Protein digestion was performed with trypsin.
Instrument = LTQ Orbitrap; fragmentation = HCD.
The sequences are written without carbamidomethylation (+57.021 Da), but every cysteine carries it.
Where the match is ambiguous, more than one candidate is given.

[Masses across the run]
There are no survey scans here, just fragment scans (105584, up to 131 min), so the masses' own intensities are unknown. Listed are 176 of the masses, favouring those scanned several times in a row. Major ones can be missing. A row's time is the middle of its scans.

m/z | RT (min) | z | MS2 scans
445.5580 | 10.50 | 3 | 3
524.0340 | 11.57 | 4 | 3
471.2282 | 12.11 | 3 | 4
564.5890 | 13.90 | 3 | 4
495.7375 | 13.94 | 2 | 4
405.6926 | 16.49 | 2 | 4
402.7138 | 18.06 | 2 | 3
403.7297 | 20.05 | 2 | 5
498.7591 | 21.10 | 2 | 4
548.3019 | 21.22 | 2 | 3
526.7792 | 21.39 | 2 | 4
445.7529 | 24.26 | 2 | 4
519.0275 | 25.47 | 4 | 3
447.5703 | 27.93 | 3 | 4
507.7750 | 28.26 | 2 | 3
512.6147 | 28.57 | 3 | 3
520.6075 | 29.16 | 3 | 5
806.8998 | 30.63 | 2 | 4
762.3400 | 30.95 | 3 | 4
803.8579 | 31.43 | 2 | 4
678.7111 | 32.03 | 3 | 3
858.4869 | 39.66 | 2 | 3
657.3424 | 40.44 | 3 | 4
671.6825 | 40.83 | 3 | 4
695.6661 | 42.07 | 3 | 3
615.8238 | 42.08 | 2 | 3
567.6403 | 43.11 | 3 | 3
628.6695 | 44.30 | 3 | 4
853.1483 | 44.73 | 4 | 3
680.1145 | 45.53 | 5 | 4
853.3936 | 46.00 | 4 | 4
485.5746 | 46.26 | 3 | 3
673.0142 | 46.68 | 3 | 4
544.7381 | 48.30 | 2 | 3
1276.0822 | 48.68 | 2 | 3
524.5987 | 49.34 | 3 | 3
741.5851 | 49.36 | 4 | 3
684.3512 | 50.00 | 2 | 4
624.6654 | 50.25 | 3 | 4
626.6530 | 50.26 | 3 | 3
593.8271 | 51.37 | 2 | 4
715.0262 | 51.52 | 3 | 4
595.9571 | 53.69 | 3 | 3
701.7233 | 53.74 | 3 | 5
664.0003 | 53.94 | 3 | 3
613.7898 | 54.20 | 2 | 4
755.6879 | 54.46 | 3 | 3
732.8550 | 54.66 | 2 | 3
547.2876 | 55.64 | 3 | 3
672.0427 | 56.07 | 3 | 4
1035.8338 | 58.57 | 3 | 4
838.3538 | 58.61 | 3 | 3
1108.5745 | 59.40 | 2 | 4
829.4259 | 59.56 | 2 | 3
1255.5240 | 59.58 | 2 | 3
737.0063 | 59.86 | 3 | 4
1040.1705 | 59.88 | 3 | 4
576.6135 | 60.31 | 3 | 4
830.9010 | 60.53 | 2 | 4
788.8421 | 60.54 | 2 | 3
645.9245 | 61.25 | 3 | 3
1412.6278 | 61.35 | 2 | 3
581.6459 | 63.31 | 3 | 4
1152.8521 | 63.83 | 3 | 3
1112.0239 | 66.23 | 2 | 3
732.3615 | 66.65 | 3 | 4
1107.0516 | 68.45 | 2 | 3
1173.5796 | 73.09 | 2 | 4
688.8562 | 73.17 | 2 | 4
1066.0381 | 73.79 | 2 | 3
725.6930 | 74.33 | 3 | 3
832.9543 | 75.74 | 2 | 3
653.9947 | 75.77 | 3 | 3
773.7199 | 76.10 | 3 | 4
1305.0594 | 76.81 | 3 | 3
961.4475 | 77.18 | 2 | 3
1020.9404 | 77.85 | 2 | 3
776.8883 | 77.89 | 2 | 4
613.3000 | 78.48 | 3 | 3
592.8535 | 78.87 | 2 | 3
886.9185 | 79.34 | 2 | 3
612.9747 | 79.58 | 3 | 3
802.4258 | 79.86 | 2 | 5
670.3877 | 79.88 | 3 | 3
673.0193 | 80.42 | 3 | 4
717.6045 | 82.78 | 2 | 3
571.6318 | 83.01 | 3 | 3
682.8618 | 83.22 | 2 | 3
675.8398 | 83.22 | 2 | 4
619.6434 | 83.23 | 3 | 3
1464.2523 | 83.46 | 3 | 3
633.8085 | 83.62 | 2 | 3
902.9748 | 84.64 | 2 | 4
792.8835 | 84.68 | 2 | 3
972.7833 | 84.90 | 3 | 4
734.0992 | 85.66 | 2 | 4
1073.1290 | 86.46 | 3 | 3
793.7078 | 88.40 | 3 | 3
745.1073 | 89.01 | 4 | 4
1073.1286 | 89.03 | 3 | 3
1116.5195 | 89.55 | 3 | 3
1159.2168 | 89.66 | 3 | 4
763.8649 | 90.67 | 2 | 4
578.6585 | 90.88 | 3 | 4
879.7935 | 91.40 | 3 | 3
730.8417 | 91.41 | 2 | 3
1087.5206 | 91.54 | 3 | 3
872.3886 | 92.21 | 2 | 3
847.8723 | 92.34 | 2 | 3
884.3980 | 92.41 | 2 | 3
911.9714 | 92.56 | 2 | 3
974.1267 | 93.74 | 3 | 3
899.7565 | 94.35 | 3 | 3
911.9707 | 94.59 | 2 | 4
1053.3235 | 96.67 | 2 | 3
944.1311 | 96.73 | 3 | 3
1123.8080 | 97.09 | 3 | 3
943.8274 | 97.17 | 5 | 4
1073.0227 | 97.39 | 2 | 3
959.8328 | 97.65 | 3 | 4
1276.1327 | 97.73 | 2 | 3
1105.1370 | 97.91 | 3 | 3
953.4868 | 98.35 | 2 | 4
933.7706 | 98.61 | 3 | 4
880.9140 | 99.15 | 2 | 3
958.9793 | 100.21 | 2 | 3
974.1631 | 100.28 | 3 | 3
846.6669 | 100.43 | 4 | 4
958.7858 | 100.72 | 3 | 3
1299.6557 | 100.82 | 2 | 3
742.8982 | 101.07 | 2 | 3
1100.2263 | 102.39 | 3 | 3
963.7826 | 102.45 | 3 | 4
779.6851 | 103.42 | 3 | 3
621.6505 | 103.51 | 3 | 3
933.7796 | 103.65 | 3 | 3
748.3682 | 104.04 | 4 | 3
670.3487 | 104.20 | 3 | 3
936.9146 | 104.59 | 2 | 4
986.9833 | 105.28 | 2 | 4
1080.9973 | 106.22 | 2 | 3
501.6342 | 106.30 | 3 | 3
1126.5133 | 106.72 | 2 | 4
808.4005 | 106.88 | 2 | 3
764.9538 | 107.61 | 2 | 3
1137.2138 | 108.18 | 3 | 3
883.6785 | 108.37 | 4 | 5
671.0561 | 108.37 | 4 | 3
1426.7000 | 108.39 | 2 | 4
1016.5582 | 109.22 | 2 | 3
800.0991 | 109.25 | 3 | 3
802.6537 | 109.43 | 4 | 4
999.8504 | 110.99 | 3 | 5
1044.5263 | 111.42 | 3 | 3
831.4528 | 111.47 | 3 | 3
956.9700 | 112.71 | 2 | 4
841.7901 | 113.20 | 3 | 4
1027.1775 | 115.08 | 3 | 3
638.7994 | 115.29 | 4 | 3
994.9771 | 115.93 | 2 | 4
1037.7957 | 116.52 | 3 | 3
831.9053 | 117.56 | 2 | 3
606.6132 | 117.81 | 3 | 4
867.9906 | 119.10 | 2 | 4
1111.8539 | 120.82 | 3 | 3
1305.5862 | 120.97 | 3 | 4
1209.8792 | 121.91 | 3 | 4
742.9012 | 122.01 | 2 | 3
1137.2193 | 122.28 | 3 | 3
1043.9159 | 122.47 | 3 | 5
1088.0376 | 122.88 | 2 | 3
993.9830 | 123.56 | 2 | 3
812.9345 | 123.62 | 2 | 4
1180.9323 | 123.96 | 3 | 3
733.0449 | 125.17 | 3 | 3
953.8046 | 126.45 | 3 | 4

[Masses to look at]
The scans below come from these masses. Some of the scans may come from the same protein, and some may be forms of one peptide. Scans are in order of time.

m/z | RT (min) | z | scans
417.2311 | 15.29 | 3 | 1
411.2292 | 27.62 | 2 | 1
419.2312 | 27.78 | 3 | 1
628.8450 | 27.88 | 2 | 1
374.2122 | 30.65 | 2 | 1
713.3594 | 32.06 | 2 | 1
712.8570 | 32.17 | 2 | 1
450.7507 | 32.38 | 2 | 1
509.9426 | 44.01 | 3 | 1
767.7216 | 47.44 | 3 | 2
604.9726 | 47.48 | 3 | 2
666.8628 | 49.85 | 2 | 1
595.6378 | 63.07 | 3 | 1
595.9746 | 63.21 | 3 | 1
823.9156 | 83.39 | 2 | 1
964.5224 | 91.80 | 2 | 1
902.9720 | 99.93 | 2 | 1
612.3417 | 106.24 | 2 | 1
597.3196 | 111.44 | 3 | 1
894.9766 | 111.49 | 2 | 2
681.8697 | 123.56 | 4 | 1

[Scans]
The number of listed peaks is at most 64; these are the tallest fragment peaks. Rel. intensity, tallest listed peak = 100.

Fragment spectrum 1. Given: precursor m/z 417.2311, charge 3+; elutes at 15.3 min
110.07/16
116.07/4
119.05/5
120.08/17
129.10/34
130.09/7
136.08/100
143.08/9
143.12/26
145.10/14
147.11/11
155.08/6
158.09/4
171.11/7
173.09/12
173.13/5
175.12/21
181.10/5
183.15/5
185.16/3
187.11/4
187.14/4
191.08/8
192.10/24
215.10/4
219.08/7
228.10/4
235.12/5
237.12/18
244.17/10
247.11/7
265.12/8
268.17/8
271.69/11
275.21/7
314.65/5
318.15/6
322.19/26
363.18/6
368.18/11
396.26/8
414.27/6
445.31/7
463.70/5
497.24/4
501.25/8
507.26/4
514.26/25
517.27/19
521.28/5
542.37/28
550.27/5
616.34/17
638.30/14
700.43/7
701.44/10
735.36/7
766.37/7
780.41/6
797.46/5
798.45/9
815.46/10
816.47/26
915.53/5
Suggested sequence: YTAVDGTPGLKK (near certain, 99%)
Peak assignments: y1+ = 147.11, y2+ = 275.21, y4+ = 445.31, y5+ = 542.37, y5++ = 271.69, y7+ = 700.43, y8+ = 815.46, b2+ = 265.12, y1-H2O+ = 129.10, y1-NH3+ = 130.09, y8-H2O+ = 797.46, b2-H2O+ = 247.11, b3-H2O+ = 318.15, a2+ = 237.12, internal PGL = 268.17, internal PGLK = 396.26, Y immonium = 136.08

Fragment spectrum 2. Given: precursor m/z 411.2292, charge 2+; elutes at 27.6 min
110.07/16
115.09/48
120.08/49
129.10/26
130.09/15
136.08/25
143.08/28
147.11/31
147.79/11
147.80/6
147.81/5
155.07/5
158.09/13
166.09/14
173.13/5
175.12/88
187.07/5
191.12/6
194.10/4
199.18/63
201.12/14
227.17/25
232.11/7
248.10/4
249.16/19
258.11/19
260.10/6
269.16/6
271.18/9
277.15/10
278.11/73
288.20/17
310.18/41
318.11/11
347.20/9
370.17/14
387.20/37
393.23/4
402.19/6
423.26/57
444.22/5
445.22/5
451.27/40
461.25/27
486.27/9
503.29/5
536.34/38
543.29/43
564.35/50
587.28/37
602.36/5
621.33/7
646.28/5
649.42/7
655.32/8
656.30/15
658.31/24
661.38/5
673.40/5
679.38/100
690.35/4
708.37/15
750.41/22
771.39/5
Suggested sequence: AADLYLR (near certain, 98%)
Peak assignments: y1+ = 175.12, y2+ = 288.20, y3+ = 451.27, y4+ = 564.35, y5+ = 679.38, y6+ = 750.41, b2+ = 143.08, b3+ = 258.11, y1-NH3+ = 158.09, y2-NH3+ = 271.18, a2+ = 115.09, Y immonium = 136.08

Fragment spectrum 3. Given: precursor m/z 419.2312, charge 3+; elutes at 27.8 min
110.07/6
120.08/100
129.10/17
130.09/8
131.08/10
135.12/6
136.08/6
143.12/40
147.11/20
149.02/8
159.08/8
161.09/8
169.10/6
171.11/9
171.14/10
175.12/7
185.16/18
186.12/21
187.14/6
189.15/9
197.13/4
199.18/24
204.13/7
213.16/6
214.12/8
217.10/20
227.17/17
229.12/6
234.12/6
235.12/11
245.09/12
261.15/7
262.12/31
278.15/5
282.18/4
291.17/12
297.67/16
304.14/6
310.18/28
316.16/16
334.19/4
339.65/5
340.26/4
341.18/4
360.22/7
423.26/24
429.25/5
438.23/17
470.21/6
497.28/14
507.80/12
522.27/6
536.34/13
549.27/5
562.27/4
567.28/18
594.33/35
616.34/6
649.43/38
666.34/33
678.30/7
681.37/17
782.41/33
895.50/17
Suggested sequence: FNVLTSPHVNK (near certain, 99%)
Peak assignments: y1+ = 147.11, y2+ = 261.15, y2++ = 131.08, y3+ = 360.22, y4+ = 497.28, y5+ = 594.33, y5++ = 297.67, y6+ = 681.37, y6++ = 341.18, y7+ = 782.41, y8+ = 895.50, b2+ = 262.12, y1-H2O+ = 129.10, y1-NH3+ = 130.09, b2-NH3+ = 245.09, a2+ = 234.12, internal PHV = 334.19, H immonium = 110.07, F immonium = 120.08

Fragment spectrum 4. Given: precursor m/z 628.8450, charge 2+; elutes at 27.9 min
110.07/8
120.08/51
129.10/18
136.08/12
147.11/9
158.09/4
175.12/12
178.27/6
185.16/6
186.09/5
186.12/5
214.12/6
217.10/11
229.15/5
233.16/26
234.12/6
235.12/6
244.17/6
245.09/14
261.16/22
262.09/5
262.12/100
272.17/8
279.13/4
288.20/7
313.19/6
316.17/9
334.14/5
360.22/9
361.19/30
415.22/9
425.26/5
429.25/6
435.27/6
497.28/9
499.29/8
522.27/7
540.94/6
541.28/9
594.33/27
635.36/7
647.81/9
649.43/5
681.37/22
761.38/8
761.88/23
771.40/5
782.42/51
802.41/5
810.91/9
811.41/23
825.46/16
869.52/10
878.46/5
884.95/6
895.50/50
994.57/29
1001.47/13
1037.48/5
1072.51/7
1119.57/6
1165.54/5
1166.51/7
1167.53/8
Suggested sequence: FNVLTSPHVNK selected as M+1 (near certain, 99%)
Peak assignments: y1+ = 147.11, y2+ = 261.16, y3+ = 360.22, y4+ = 497.28, y5+ = 594.33, y6+ = 681.37, y7+ = 782.42, y8+ = 895.50, y9+ = 994.57, b2+ = 262.12, b3+ = 361.19, y1-H2O+ = 129.10, b2-NH3+ = 245.09, a2+ = 234.12, internal NV-CO = 186.12, internal NV = 214.12, internal PH = 235.12, H immonium = 110.07, F immonium = 120.08

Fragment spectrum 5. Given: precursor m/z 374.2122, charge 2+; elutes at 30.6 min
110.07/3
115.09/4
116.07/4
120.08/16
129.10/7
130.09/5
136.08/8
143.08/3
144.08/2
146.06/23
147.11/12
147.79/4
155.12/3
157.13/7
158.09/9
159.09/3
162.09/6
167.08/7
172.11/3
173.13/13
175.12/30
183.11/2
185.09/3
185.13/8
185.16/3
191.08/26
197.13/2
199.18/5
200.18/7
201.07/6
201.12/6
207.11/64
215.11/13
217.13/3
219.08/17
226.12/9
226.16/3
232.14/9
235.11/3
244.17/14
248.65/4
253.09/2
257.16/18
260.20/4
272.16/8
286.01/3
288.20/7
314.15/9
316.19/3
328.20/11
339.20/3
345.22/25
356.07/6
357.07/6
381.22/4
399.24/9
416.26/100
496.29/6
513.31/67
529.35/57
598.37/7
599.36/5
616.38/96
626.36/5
Suggested sequence: MSIALGR (near certain, 99%)
Peak assignments: y1+ = 175.12, y2+ = 232.14, y3+ = 345.22, y4+ = 416.26, y5+ = 529.35, y6+ = 616.38, b2+ = 219.08, y1-NH3+ = 158.09, y2-NH3+ = 215.11, y3-NH3+ = 328.20, y4-NH3+ = 399.24, y6-H2O+ = 598.37, b2-H2O+ = 201.07, b3-H2O+ = 314.15, a2+ = 191.08, internal IA-CO = 157.13, internal SI-CO = 173.13, internal SI-H2O = 183.11, internal IA = 185.13, internal SI = 201.12, internal SIA = 272.16

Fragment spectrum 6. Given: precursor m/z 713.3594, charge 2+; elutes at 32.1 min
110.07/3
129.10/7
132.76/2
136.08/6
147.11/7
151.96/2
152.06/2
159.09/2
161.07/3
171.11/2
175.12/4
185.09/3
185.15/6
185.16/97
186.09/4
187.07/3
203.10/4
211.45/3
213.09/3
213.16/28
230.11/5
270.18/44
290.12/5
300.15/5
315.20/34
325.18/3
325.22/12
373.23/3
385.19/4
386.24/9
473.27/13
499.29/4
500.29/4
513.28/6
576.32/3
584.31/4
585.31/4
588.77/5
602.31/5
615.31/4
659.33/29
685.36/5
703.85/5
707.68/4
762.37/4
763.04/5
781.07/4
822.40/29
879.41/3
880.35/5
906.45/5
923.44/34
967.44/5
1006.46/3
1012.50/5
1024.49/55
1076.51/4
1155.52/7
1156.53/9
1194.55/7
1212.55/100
Suggested sequence: VIGMTTYGESAPAK selected as M+1 (near certain, 99%)
Peak assignments: y1+ = 147.11, y3+ = 315.20, y4+ = 386.24, y5+ = 473.27, y6+ = 602.31, y7+ = 659.33, y8+ = 822.40, y9+ = 923.44, y10+ = 1024.49, y12+ = 1212.55, b2+ = 213.16, b3+ = 270.18, y1-H2O+ = 129.10, y12-H2O+ = 1194.55, b6-H2O+ = 585.31, a2+ = 185.16, parent-H2O++ = 703.85, internal IG = 171.11, internal TT-H2O = 185.09, internal GE = 187.07, internal TT = 203.10, internal GMT = 290.12, Y immonium = 136.08

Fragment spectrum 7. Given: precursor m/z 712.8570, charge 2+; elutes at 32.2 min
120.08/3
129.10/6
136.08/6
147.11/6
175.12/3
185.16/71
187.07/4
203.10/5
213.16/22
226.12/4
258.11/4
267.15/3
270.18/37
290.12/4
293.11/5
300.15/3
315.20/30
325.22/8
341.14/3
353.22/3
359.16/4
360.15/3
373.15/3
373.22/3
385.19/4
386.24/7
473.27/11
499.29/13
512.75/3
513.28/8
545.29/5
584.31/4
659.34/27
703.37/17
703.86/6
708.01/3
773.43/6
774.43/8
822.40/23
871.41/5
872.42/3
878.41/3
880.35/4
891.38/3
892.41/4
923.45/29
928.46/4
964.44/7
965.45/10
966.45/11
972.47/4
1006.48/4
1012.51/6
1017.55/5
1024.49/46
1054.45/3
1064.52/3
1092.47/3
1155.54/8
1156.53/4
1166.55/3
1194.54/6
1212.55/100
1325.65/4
Suggested sequence: VIGMTTYGESAPAK (near certain, 99%)
Peak assignments: y1+ = 147.11, y3+ = 315.20, y4+ = 386.24, y5+ = 473.27, y7+ = 659.34, y8+ = 822.40, y9+ = 923.45, y10+ = 1024.49, y10++ = 512.75, y11+ = 1155.54, y12+ = 1212.55, b2+ = 213.16, b3+ = 270.18, y1-H2O+ = 129.10, y10-H2O+ = 1006.48, y12-H2O+ = 1194.54, a2+ = 185.16, parent-H2O++ = 703.86, internal GE = 187.07, internal TT = 203.10, internal GMT = 290.12, Y immonium = 136.08

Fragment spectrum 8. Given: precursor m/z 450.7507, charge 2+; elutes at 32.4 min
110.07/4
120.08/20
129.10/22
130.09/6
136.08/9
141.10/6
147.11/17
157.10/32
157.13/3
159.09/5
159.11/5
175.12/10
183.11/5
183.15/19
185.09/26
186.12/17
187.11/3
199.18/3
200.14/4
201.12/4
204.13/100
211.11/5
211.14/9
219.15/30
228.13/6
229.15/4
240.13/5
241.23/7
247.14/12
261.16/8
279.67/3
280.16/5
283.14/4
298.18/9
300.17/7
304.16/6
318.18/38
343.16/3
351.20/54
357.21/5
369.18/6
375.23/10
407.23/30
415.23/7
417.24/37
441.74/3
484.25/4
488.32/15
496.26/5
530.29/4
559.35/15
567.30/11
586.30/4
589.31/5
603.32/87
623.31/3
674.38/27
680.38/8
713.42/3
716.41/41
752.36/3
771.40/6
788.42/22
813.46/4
Suggested sequence: SPIWVGGGK (near certain, 99%)
Peak assignments: y1+ = 147.11, y2+ = 204.13, y3+ = 261.16, y4+ = 318.18, y5+ = 417.24, y6+ = 603.32, y7+ = 716.41, y8+ = 813.46, y8++ = 407.23, b2+ = 185.09, b3+ = 298.18, b4+ = 484.25, y1-H2O+ = 129.10, y1-NH3+ = 130.09, y2-H2O+ = 186.12, y2-NH3+ = 187.11, y6-NH3+ = 586.30, b3-H2O+ = 280.16, a2+ = 157.10, parent-H2O++ = 441.74, internal PI-CO = 183.15, internal PI = 211.14, internal IW = 300.17, W immonium = 159.09
Probable second peptide in the scan: LNDALSLR (2+), giving y1+ = 175.12, b2+ = 228.13, b3+ = 343.16, y3+ = 375.23, y4+ = 488.32, y5+ = 559.35, y6+ = 674.38, y7+ = 788.42

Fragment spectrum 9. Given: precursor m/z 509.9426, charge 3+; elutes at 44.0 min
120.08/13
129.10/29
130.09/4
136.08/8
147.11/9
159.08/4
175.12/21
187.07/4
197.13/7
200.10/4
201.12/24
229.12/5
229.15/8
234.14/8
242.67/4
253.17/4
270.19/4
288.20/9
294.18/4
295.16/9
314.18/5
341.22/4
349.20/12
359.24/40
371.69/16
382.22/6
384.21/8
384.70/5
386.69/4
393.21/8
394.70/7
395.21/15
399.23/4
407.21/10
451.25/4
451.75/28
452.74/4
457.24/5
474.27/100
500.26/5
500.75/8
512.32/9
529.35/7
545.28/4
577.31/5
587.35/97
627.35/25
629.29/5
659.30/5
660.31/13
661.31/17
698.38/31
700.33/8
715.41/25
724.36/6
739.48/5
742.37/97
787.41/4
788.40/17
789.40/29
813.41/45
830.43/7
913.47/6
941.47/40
Suggested sequence: IRELDDAQLDAIR (near certain, 99%)
Peak assignments: y1+ = 175.12, y2+ = 288.20, y3+ = 359.24, y4+ = 474.27, y5+ = 587.35, y5++ = 294.18, y6+ = 715.41, b2+ = 270.19, b3+ = 399.23, b4+ = 512.32, b5+ = 627.35, b5++ = 314.18, b6+ = 742.37, b6++ = 371.69, b7+ = 813.41, b7++ = 407.21, b8+ = 941.47, y4-NH3+ = 457.24, y6-NH3+ = 698.38, y6-H2O++ = 349.20, b2-NH3+ = 253.17, b6-H2O+ = 724.36, a8+ = 913.47, internal DA-CO = 159.08, internal DA = 187.07, internal AQ = 200.10, internal LD-CO = 201.12, internal LD = 229.12

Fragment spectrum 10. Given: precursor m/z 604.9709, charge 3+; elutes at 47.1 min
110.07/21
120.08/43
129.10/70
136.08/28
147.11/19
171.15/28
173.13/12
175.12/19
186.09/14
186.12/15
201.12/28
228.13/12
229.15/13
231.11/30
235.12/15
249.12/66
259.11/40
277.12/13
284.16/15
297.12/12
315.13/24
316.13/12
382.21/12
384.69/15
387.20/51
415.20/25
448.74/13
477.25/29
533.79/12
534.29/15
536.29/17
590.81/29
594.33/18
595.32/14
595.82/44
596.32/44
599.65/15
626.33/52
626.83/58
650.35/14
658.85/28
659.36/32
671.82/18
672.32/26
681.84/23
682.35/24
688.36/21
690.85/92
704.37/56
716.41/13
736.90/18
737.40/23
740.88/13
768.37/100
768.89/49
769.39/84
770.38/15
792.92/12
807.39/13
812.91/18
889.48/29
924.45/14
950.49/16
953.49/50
Suggested sequence: EFGVEANIGKP[Oxidation]M[Oxidation]VAYR (likely, 70%)
Peak assignments: y1+ = 175.12, y6+ = 768.37, y6++ = 384.69, y7++ = 448.74, y8+ = 953.49, y8++ = 477.25, y9++ = 533.79, y10++ = 590.81, y11++ = 626.33, y12++ = 690.85, y14++ = 768.89, b2+ = 277.12, y6-CH4SO+ = 704.37, y8-CH4SO+ = 889.48, y11-CH4SO++ = 594.33, y12-CH4SO++ = 658.85, y12-H2O++ = 681.84, y14-CH4SO++ = 736.90, b2-H2O+ = 259.11, b3-H2O+ = 316.13, b4-H2O+ = 415.20, a2+ = 249.12, internal AN = 186.09, internal GK = 186.12, internal NI = 228.13, internal EAN-H2O = 297.12, internal EAN = 315.13, F immonium = 120.08, Y immonium = 136.08, y9++ isotope = 534.29, y11++ isotope = 626.83, y12-CH4SO++ isotope = 659.36, y12-H2O++ isotope = 682.35, y14-CH4SO++ isotope = 737.40

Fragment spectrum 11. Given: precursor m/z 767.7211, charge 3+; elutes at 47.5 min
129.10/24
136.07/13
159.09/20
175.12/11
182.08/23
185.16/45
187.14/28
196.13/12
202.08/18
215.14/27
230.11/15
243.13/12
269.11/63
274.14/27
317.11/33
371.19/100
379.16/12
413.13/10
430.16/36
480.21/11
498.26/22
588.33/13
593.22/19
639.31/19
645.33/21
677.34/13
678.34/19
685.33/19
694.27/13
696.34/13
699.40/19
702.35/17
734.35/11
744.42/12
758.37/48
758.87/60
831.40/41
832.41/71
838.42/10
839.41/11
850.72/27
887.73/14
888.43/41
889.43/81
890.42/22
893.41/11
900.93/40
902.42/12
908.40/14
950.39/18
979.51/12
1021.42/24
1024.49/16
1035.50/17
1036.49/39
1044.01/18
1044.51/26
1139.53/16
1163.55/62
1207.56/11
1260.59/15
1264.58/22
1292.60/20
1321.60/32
Suggested sequence: TLSAKPAEVQHDWYVVDASGK (very likely, 90%)
Peak assignments: y8+ = 838.42, y10+ = 1139.53, y16++ = 900.93, y19++ = 1044.01, y19+++ = 696.34, b2+ = 215.14, y1-H2O+ = 129.10, y3-NH3+ = 274.14, y5-H2O++ = 230.11, y19-NH3++ = 1035.50, a2+ = 187.14, Y immonium = 136.07, W immonium = 159.09, y19++ isotope = 1044.51

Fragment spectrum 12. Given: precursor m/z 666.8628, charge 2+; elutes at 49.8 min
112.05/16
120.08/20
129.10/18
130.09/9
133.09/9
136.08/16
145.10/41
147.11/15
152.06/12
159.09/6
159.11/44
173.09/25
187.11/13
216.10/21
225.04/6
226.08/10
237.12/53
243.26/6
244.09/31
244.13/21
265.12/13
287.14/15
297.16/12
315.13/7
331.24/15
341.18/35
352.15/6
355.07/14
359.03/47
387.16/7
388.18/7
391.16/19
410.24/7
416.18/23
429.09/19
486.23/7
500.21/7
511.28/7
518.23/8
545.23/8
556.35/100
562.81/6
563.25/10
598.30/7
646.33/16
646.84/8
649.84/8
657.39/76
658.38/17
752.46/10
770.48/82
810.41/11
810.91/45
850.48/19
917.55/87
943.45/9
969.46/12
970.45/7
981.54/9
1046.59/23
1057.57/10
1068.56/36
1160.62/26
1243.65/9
Suggested sequence: TANEFLTPQAIK (near certain, 99%)
Peak assignments: y1+ = 147.11, y3+ = 331.24, y5+ = 556.35, y6+ = 657.39, y7+ = 770.48, y8+ = 917.55, y9+ = 1046.59, y10+ = 1160.62, b2+ = 173.09, b3+ = 287.14, b4+ = 416.18, b5+ = 563.25, y1-H2O+ = 129.10, y1-NH3+ = 130.09, y7-H2O+ = 752.46, b5-H2O+ = 545.23, a2+ = 145.10, a4+ = 388.18, internal NE-CO = 216.10, internal NE-H2O = 226.08, internal NE = 244.09, internal PQA = 297.16, internal ANE = 315.13, internal NEF = 391.16, F immonium = 120.08

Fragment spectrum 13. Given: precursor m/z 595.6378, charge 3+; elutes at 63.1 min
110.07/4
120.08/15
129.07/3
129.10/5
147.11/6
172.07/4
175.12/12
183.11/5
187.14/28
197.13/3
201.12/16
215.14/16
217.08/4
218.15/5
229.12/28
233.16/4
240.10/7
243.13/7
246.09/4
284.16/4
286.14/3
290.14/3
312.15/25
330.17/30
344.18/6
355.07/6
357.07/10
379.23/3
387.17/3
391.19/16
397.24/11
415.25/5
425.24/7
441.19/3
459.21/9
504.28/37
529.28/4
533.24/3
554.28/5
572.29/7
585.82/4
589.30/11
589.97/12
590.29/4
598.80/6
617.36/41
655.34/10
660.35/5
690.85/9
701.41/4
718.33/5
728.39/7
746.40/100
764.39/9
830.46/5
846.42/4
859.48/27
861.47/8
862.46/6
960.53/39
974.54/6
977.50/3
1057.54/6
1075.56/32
Suggested sequence: QQFALNDHELQELAK selected as M+1 (near certain, 98%)
Peak assignments: y1+ = 147.11, y2+ = 218.15, y6+ = 701.41, y7+ = 830.46, y11++ = 655.34, y12++ = 690.85, y13++ = 764.39, y1-H2O+ = 129.10, y2-NH3+ = 201.12, y10-NH3++ = 590.29, b2-NH3+ = 240.10, b3-NH3+ = 387.17, b9-H2O++ = 533.24, b12-H2O++ = 718.33, parent-H2O+++ = 589.30, H immonium = 110.07, F immonium = 120.08

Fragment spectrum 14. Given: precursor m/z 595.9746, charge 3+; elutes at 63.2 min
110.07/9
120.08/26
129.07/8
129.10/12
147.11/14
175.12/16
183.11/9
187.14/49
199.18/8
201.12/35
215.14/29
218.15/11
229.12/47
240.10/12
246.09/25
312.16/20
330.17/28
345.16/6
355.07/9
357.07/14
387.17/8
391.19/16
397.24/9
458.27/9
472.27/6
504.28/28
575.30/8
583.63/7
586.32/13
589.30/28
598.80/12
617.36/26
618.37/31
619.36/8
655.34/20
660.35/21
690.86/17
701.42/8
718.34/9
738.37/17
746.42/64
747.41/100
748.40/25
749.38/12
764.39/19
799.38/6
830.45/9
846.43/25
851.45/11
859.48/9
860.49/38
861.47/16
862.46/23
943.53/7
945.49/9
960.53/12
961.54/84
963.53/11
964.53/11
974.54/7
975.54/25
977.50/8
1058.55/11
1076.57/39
Suggested sequence: QQFALNDHELQELAK selected as M+2 (near certain, 99%)
Peak assignments: y1+ = 147.11, y2+ = 218.15, y6+ = 701.42, y7+ = 830.45, y11++ = 655.34, y12++ = 690.86, y13++ = 764.39, y1-H2O+ = 129.10, y2-NH3+ = 201.12, b2-NH3+ = 240.10, b3-NH3+ = 387.17, b7-H2O+ = 799.38, b12-H2O++ = 718.34, parent-H2O+++ = 589.30, H immonium = 110.07, F immonium = 120.08

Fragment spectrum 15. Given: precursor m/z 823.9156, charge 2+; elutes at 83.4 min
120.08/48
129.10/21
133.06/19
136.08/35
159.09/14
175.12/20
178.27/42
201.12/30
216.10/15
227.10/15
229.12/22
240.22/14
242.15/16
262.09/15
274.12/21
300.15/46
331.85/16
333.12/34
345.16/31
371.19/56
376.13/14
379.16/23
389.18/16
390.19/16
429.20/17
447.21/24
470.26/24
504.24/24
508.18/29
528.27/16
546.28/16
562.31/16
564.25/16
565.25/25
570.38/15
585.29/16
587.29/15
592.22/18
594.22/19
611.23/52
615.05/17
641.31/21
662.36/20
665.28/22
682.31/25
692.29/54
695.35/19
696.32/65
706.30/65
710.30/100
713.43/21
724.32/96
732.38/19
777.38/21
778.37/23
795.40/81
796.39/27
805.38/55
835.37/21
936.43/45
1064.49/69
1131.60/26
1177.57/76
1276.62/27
Suggested sequence: DIAAVLQTTTEEAER (near certain, 99%)
Peak assignments: y1+ = 175.12, y4+ = 504.24, y7+ = 835.37, y8+ = 936.43, y9+ = 1064.49, y10+ = 1177.57, y11+ = 1276.62, b2+ = 229.12, b3+ = 300.15, b4+ = 371.19, b5+ = 470.26, a2+ = 201.12, internal AAV = 242.15

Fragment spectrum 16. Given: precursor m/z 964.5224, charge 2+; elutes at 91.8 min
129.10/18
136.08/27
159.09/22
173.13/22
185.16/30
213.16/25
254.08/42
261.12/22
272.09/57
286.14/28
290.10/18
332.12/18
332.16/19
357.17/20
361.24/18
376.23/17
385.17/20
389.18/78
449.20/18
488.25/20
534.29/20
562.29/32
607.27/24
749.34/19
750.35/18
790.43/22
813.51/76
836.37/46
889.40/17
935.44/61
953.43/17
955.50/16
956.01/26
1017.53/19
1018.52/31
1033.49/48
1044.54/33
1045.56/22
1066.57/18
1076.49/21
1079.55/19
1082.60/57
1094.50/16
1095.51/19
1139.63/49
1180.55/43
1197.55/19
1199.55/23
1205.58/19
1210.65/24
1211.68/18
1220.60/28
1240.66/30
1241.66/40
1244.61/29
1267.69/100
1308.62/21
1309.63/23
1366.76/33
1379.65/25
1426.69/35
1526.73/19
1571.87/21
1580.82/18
Suggested sequence: GEVYLVGAGPGDPELLTLK (near certain, 99%)
Peak assignments: y3+ = 361.24, y7+ = 813.51, y10+ = 1082.60, y11+ = 1139.63, y12+ = 1210.65, y13+ = 1267.69, y14+ = 1366.76, b3+ = 286.14, b4+ = 449.20, b5+ = 562.29, y1-H2O+ = 129.10, a5+ = 534.29, parent-NH3++ = 956.01, internal VYL = 376.23, Y immonium = 136.08

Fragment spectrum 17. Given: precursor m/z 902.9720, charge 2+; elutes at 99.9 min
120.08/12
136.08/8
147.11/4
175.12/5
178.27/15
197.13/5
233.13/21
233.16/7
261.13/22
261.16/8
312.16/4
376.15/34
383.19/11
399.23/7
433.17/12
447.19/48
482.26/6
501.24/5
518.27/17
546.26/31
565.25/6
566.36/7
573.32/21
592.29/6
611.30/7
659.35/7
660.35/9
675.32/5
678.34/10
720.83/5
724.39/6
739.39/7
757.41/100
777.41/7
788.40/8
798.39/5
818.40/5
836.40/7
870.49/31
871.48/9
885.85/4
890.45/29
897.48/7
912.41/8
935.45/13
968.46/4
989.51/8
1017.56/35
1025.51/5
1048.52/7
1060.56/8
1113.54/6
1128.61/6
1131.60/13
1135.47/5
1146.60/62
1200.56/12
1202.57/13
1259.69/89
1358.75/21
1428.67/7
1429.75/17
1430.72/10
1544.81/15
Suggested sequence: M[Oxidation]LDAVIEFLPSPTEVK (near certain, 99%)
Peak assignments: y1+ = 147.11, y5+ = 573.32, y7+ = 757.41, y8+ = 870.49, y9+ = 1017.56, y10+ = 1146.60, y11+ = 1259.69, y12+ = 1358.75, y14+ = 1544.81, b2+ = 261.13, b3+ = 376.15, b4+ = 447.19, b5+ = 546.26, b6+ = 659.35, b8+ = 935.45, b13+ = 1430.72, y7-H2O+ = 739.39, b2-CH4SO+ = 197.13, b3-CH4SO+ = 312.16, b4-CH4SO+ = 383.19, b5-CH4SO+ = 482.26, b7-CH4SO+ = 724.39, a2+ = 233.13, a5+ = 518.27, internal LDAV = 399.23, internal PSPTEV = 611.30, F immonium = 120.08

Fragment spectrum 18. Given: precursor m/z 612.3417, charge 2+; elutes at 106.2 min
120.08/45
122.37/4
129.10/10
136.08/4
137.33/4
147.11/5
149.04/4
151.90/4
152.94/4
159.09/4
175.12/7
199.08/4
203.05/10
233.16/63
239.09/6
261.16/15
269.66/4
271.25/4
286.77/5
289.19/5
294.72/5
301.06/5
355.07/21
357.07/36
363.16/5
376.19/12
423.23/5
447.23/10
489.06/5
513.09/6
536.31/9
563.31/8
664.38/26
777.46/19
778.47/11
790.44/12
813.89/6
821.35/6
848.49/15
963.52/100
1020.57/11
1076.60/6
Suggested sequence: FIDALQLFTR (near certain, 99%)
Peak assignments: y1+ = 175.12, y3+ = 423.23, y4+ = 536.31, y5+ = 664.38, y6+ = 777.46, y7+ = 848.49, y8+ = 963.52, y9+ = 1076.60, b2+ = 261.16, b3+ = 376.19, b4+ = 447.23, a2+ = 233.16, F immonium = 120.08

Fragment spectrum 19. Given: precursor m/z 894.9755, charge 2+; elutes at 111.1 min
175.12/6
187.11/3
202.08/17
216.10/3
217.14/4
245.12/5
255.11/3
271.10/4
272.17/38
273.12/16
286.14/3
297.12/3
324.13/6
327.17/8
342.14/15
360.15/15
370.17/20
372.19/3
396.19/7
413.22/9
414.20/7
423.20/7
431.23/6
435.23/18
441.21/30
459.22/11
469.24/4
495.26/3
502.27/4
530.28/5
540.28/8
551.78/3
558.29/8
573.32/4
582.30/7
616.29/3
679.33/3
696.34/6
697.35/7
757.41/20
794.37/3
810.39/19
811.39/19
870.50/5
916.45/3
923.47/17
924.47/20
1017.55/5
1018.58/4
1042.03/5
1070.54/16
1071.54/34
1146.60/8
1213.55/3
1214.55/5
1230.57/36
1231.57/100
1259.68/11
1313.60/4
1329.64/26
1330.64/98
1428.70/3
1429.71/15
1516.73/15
Relative to scan 17, the neutral mass is about 15.99 Da lighter. Shared peaks include that scan's y5+, y7+, y8+, y9+, y10+ and y11+. Moved by the same mass: scan 17's b3+ to 360.15.
Suggested sequence: MLDAVIEFLPSPTEVK (very likely, 90%)
Peak assignments: y5+ = 573.32, y7+ = 757.41, y8+ = 870.50, y9+ = 1017.55, y10+ = 1146.60, y11+ = 1259.68, b3+ = 360.15, a2+ = 217.14

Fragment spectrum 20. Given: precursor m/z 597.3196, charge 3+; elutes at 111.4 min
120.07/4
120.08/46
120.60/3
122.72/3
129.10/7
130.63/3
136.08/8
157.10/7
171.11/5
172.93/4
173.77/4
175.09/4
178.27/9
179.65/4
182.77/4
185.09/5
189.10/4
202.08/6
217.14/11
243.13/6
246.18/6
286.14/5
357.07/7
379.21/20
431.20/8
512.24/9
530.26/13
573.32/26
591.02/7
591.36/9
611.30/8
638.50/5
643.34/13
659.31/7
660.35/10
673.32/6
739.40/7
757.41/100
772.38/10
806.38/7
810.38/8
Suggested sequence: MLDAVIEFLPSPTEVK selected as M+1 (near certain, 99%)
Peak assignments: y2+ = 246.18, y5+ = 573.32, y6+ = 660.35, y7+ = 757.41, y7++ = 379.21, b4+ = 431.20, b5+ = 530.26, b6+ = 643.34, b7+ = 772.38, y1-H2O+ = 129.10, y7-H2O+ = 739.40, a2+ = 217.14, internal PS-CO = 157.10, internal AV = 171.11, internal PS = 185.09, internal IE = 243.13, internal DAV = 286.14, internal PSPTEV = 611.30, F immonium = 120.08

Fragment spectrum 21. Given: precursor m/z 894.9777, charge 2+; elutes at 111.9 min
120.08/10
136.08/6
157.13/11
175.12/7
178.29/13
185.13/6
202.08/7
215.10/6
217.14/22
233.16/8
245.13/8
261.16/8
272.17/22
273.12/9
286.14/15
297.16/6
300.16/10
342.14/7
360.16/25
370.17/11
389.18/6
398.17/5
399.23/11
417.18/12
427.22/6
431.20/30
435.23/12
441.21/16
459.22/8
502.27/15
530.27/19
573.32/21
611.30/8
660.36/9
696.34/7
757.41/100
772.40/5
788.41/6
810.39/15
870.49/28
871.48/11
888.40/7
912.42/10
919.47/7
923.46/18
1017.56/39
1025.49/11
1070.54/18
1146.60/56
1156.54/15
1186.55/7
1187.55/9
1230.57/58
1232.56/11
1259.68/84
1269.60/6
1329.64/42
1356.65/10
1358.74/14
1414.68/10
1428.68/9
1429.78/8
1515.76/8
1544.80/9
The same precursor as scan 19. Shared peaks include that scan's b3+, y5+, y7+, y8+, y9+, y10+ and y11+.
Suggested sequence: MLDAVIEFLPSPTEVK (near certain, 99%)
Peak assignments: y5+ = 573.32, y6+ = 660.36, y7+ = 757.41, y8+ = 870.49, y9+ = 1017.56, y10+ = 1146.60, y11+ = 1259.68, y12+ = 1358.74, y13+ = 1429.78, y14+ = 1544.80, b2+ = 245.13, b3+ = 360.16, b4+ = 431.20, b5+ = 530.27, b7+ = 772.40, b8+ = 919.47, a2+ = 217.14, a5+ = 502.27, internal FL-CO = 233.16, internal FL = 261.16, internal DAV = 286.14, internal LDA = 300.16, internal LDAV = 399.23, internal PTEV = 427.22, internal PSPTEV = 611.30, F immonium = 120.08

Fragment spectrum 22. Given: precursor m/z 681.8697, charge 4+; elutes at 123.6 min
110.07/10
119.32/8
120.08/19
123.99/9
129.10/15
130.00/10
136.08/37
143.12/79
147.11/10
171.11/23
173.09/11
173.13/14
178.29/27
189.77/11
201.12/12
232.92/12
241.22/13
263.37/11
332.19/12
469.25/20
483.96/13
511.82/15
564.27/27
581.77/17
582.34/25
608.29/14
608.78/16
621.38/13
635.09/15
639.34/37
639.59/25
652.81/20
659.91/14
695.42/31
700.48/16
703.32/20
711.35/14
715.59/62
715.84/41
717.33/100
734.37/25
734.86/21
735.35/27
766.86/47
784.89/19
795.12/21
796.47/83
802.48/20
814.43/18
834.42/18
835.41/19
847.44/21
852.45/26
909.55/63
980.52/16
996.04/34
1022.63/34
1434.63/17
Suggested sequence: GIPTDIHPEEGVSAAEVILTILHAGGK (very likely, 90%)
Peak assignments: y1+ = 147.11, y4+ = 332.19, y5+ = 469.25, y6+ = 582.34, y7+ = 695.42, y8+ = 796.47, y9+ = 909.55, y10+ = 1022.63, y10++ = 511.82, y20++ = 996.04, y25++++ = 639.34, b2+ = 171.11, b7+ = 734.37, y1-H2O+ = 129.10, a2+ = 143.12, H immonium = 110.07, y25++++ isotope = 639.59

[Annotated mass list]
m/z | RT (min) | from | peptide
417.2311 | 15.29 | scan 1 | YTAVDGTPGLKK
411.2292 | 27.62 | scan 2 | AADLYLR
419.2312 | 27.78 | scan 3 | FNVLTSPHVNK
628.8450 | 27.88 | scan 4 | FNVLTSPHVNK selected as M+1
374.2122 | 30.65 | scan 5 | MSIALGR
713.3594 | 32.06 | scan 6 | VIGMTTYGESAPAK selected as M+1
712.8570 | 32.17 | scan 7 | VIGMTTYGESAPAK
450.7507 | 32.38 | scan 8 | SPIWVGGGK
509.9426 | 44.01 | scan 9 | IRELDDAQLDAIR
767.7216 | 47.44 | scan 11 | TLSAKPAEVQHDWYVVDASGK
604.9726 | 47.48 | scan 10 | EFGVEANIGKP[Oxidation]M[Oxidation]VAYR (uncertain)
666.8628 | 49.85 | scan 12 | TANEFLTPQAIK
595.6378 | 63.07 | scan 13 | QQFALNDHELQELAK selected as M+1
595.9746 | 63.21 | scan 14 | QQFALNDHELQELAK selected as M+2
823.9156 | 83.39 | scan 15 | DIAAVLQTTTEEAER
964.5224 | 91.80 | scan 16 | GEVYLVGAGPGDPELLTLK
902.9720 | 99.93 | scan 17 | M[Oxidation]LDAVIEFLPSPTEVK
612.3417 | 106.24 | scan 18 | FIDALQLFTR
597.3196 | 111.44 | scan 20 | MLDAVIEFLPSPTEVK selected as M+1
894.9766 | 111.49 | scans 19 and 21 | MLDAVIEFLPSPTEVK
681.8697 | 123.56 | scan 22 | GIPTDIHPEEGVSAAEVILTILHAGGK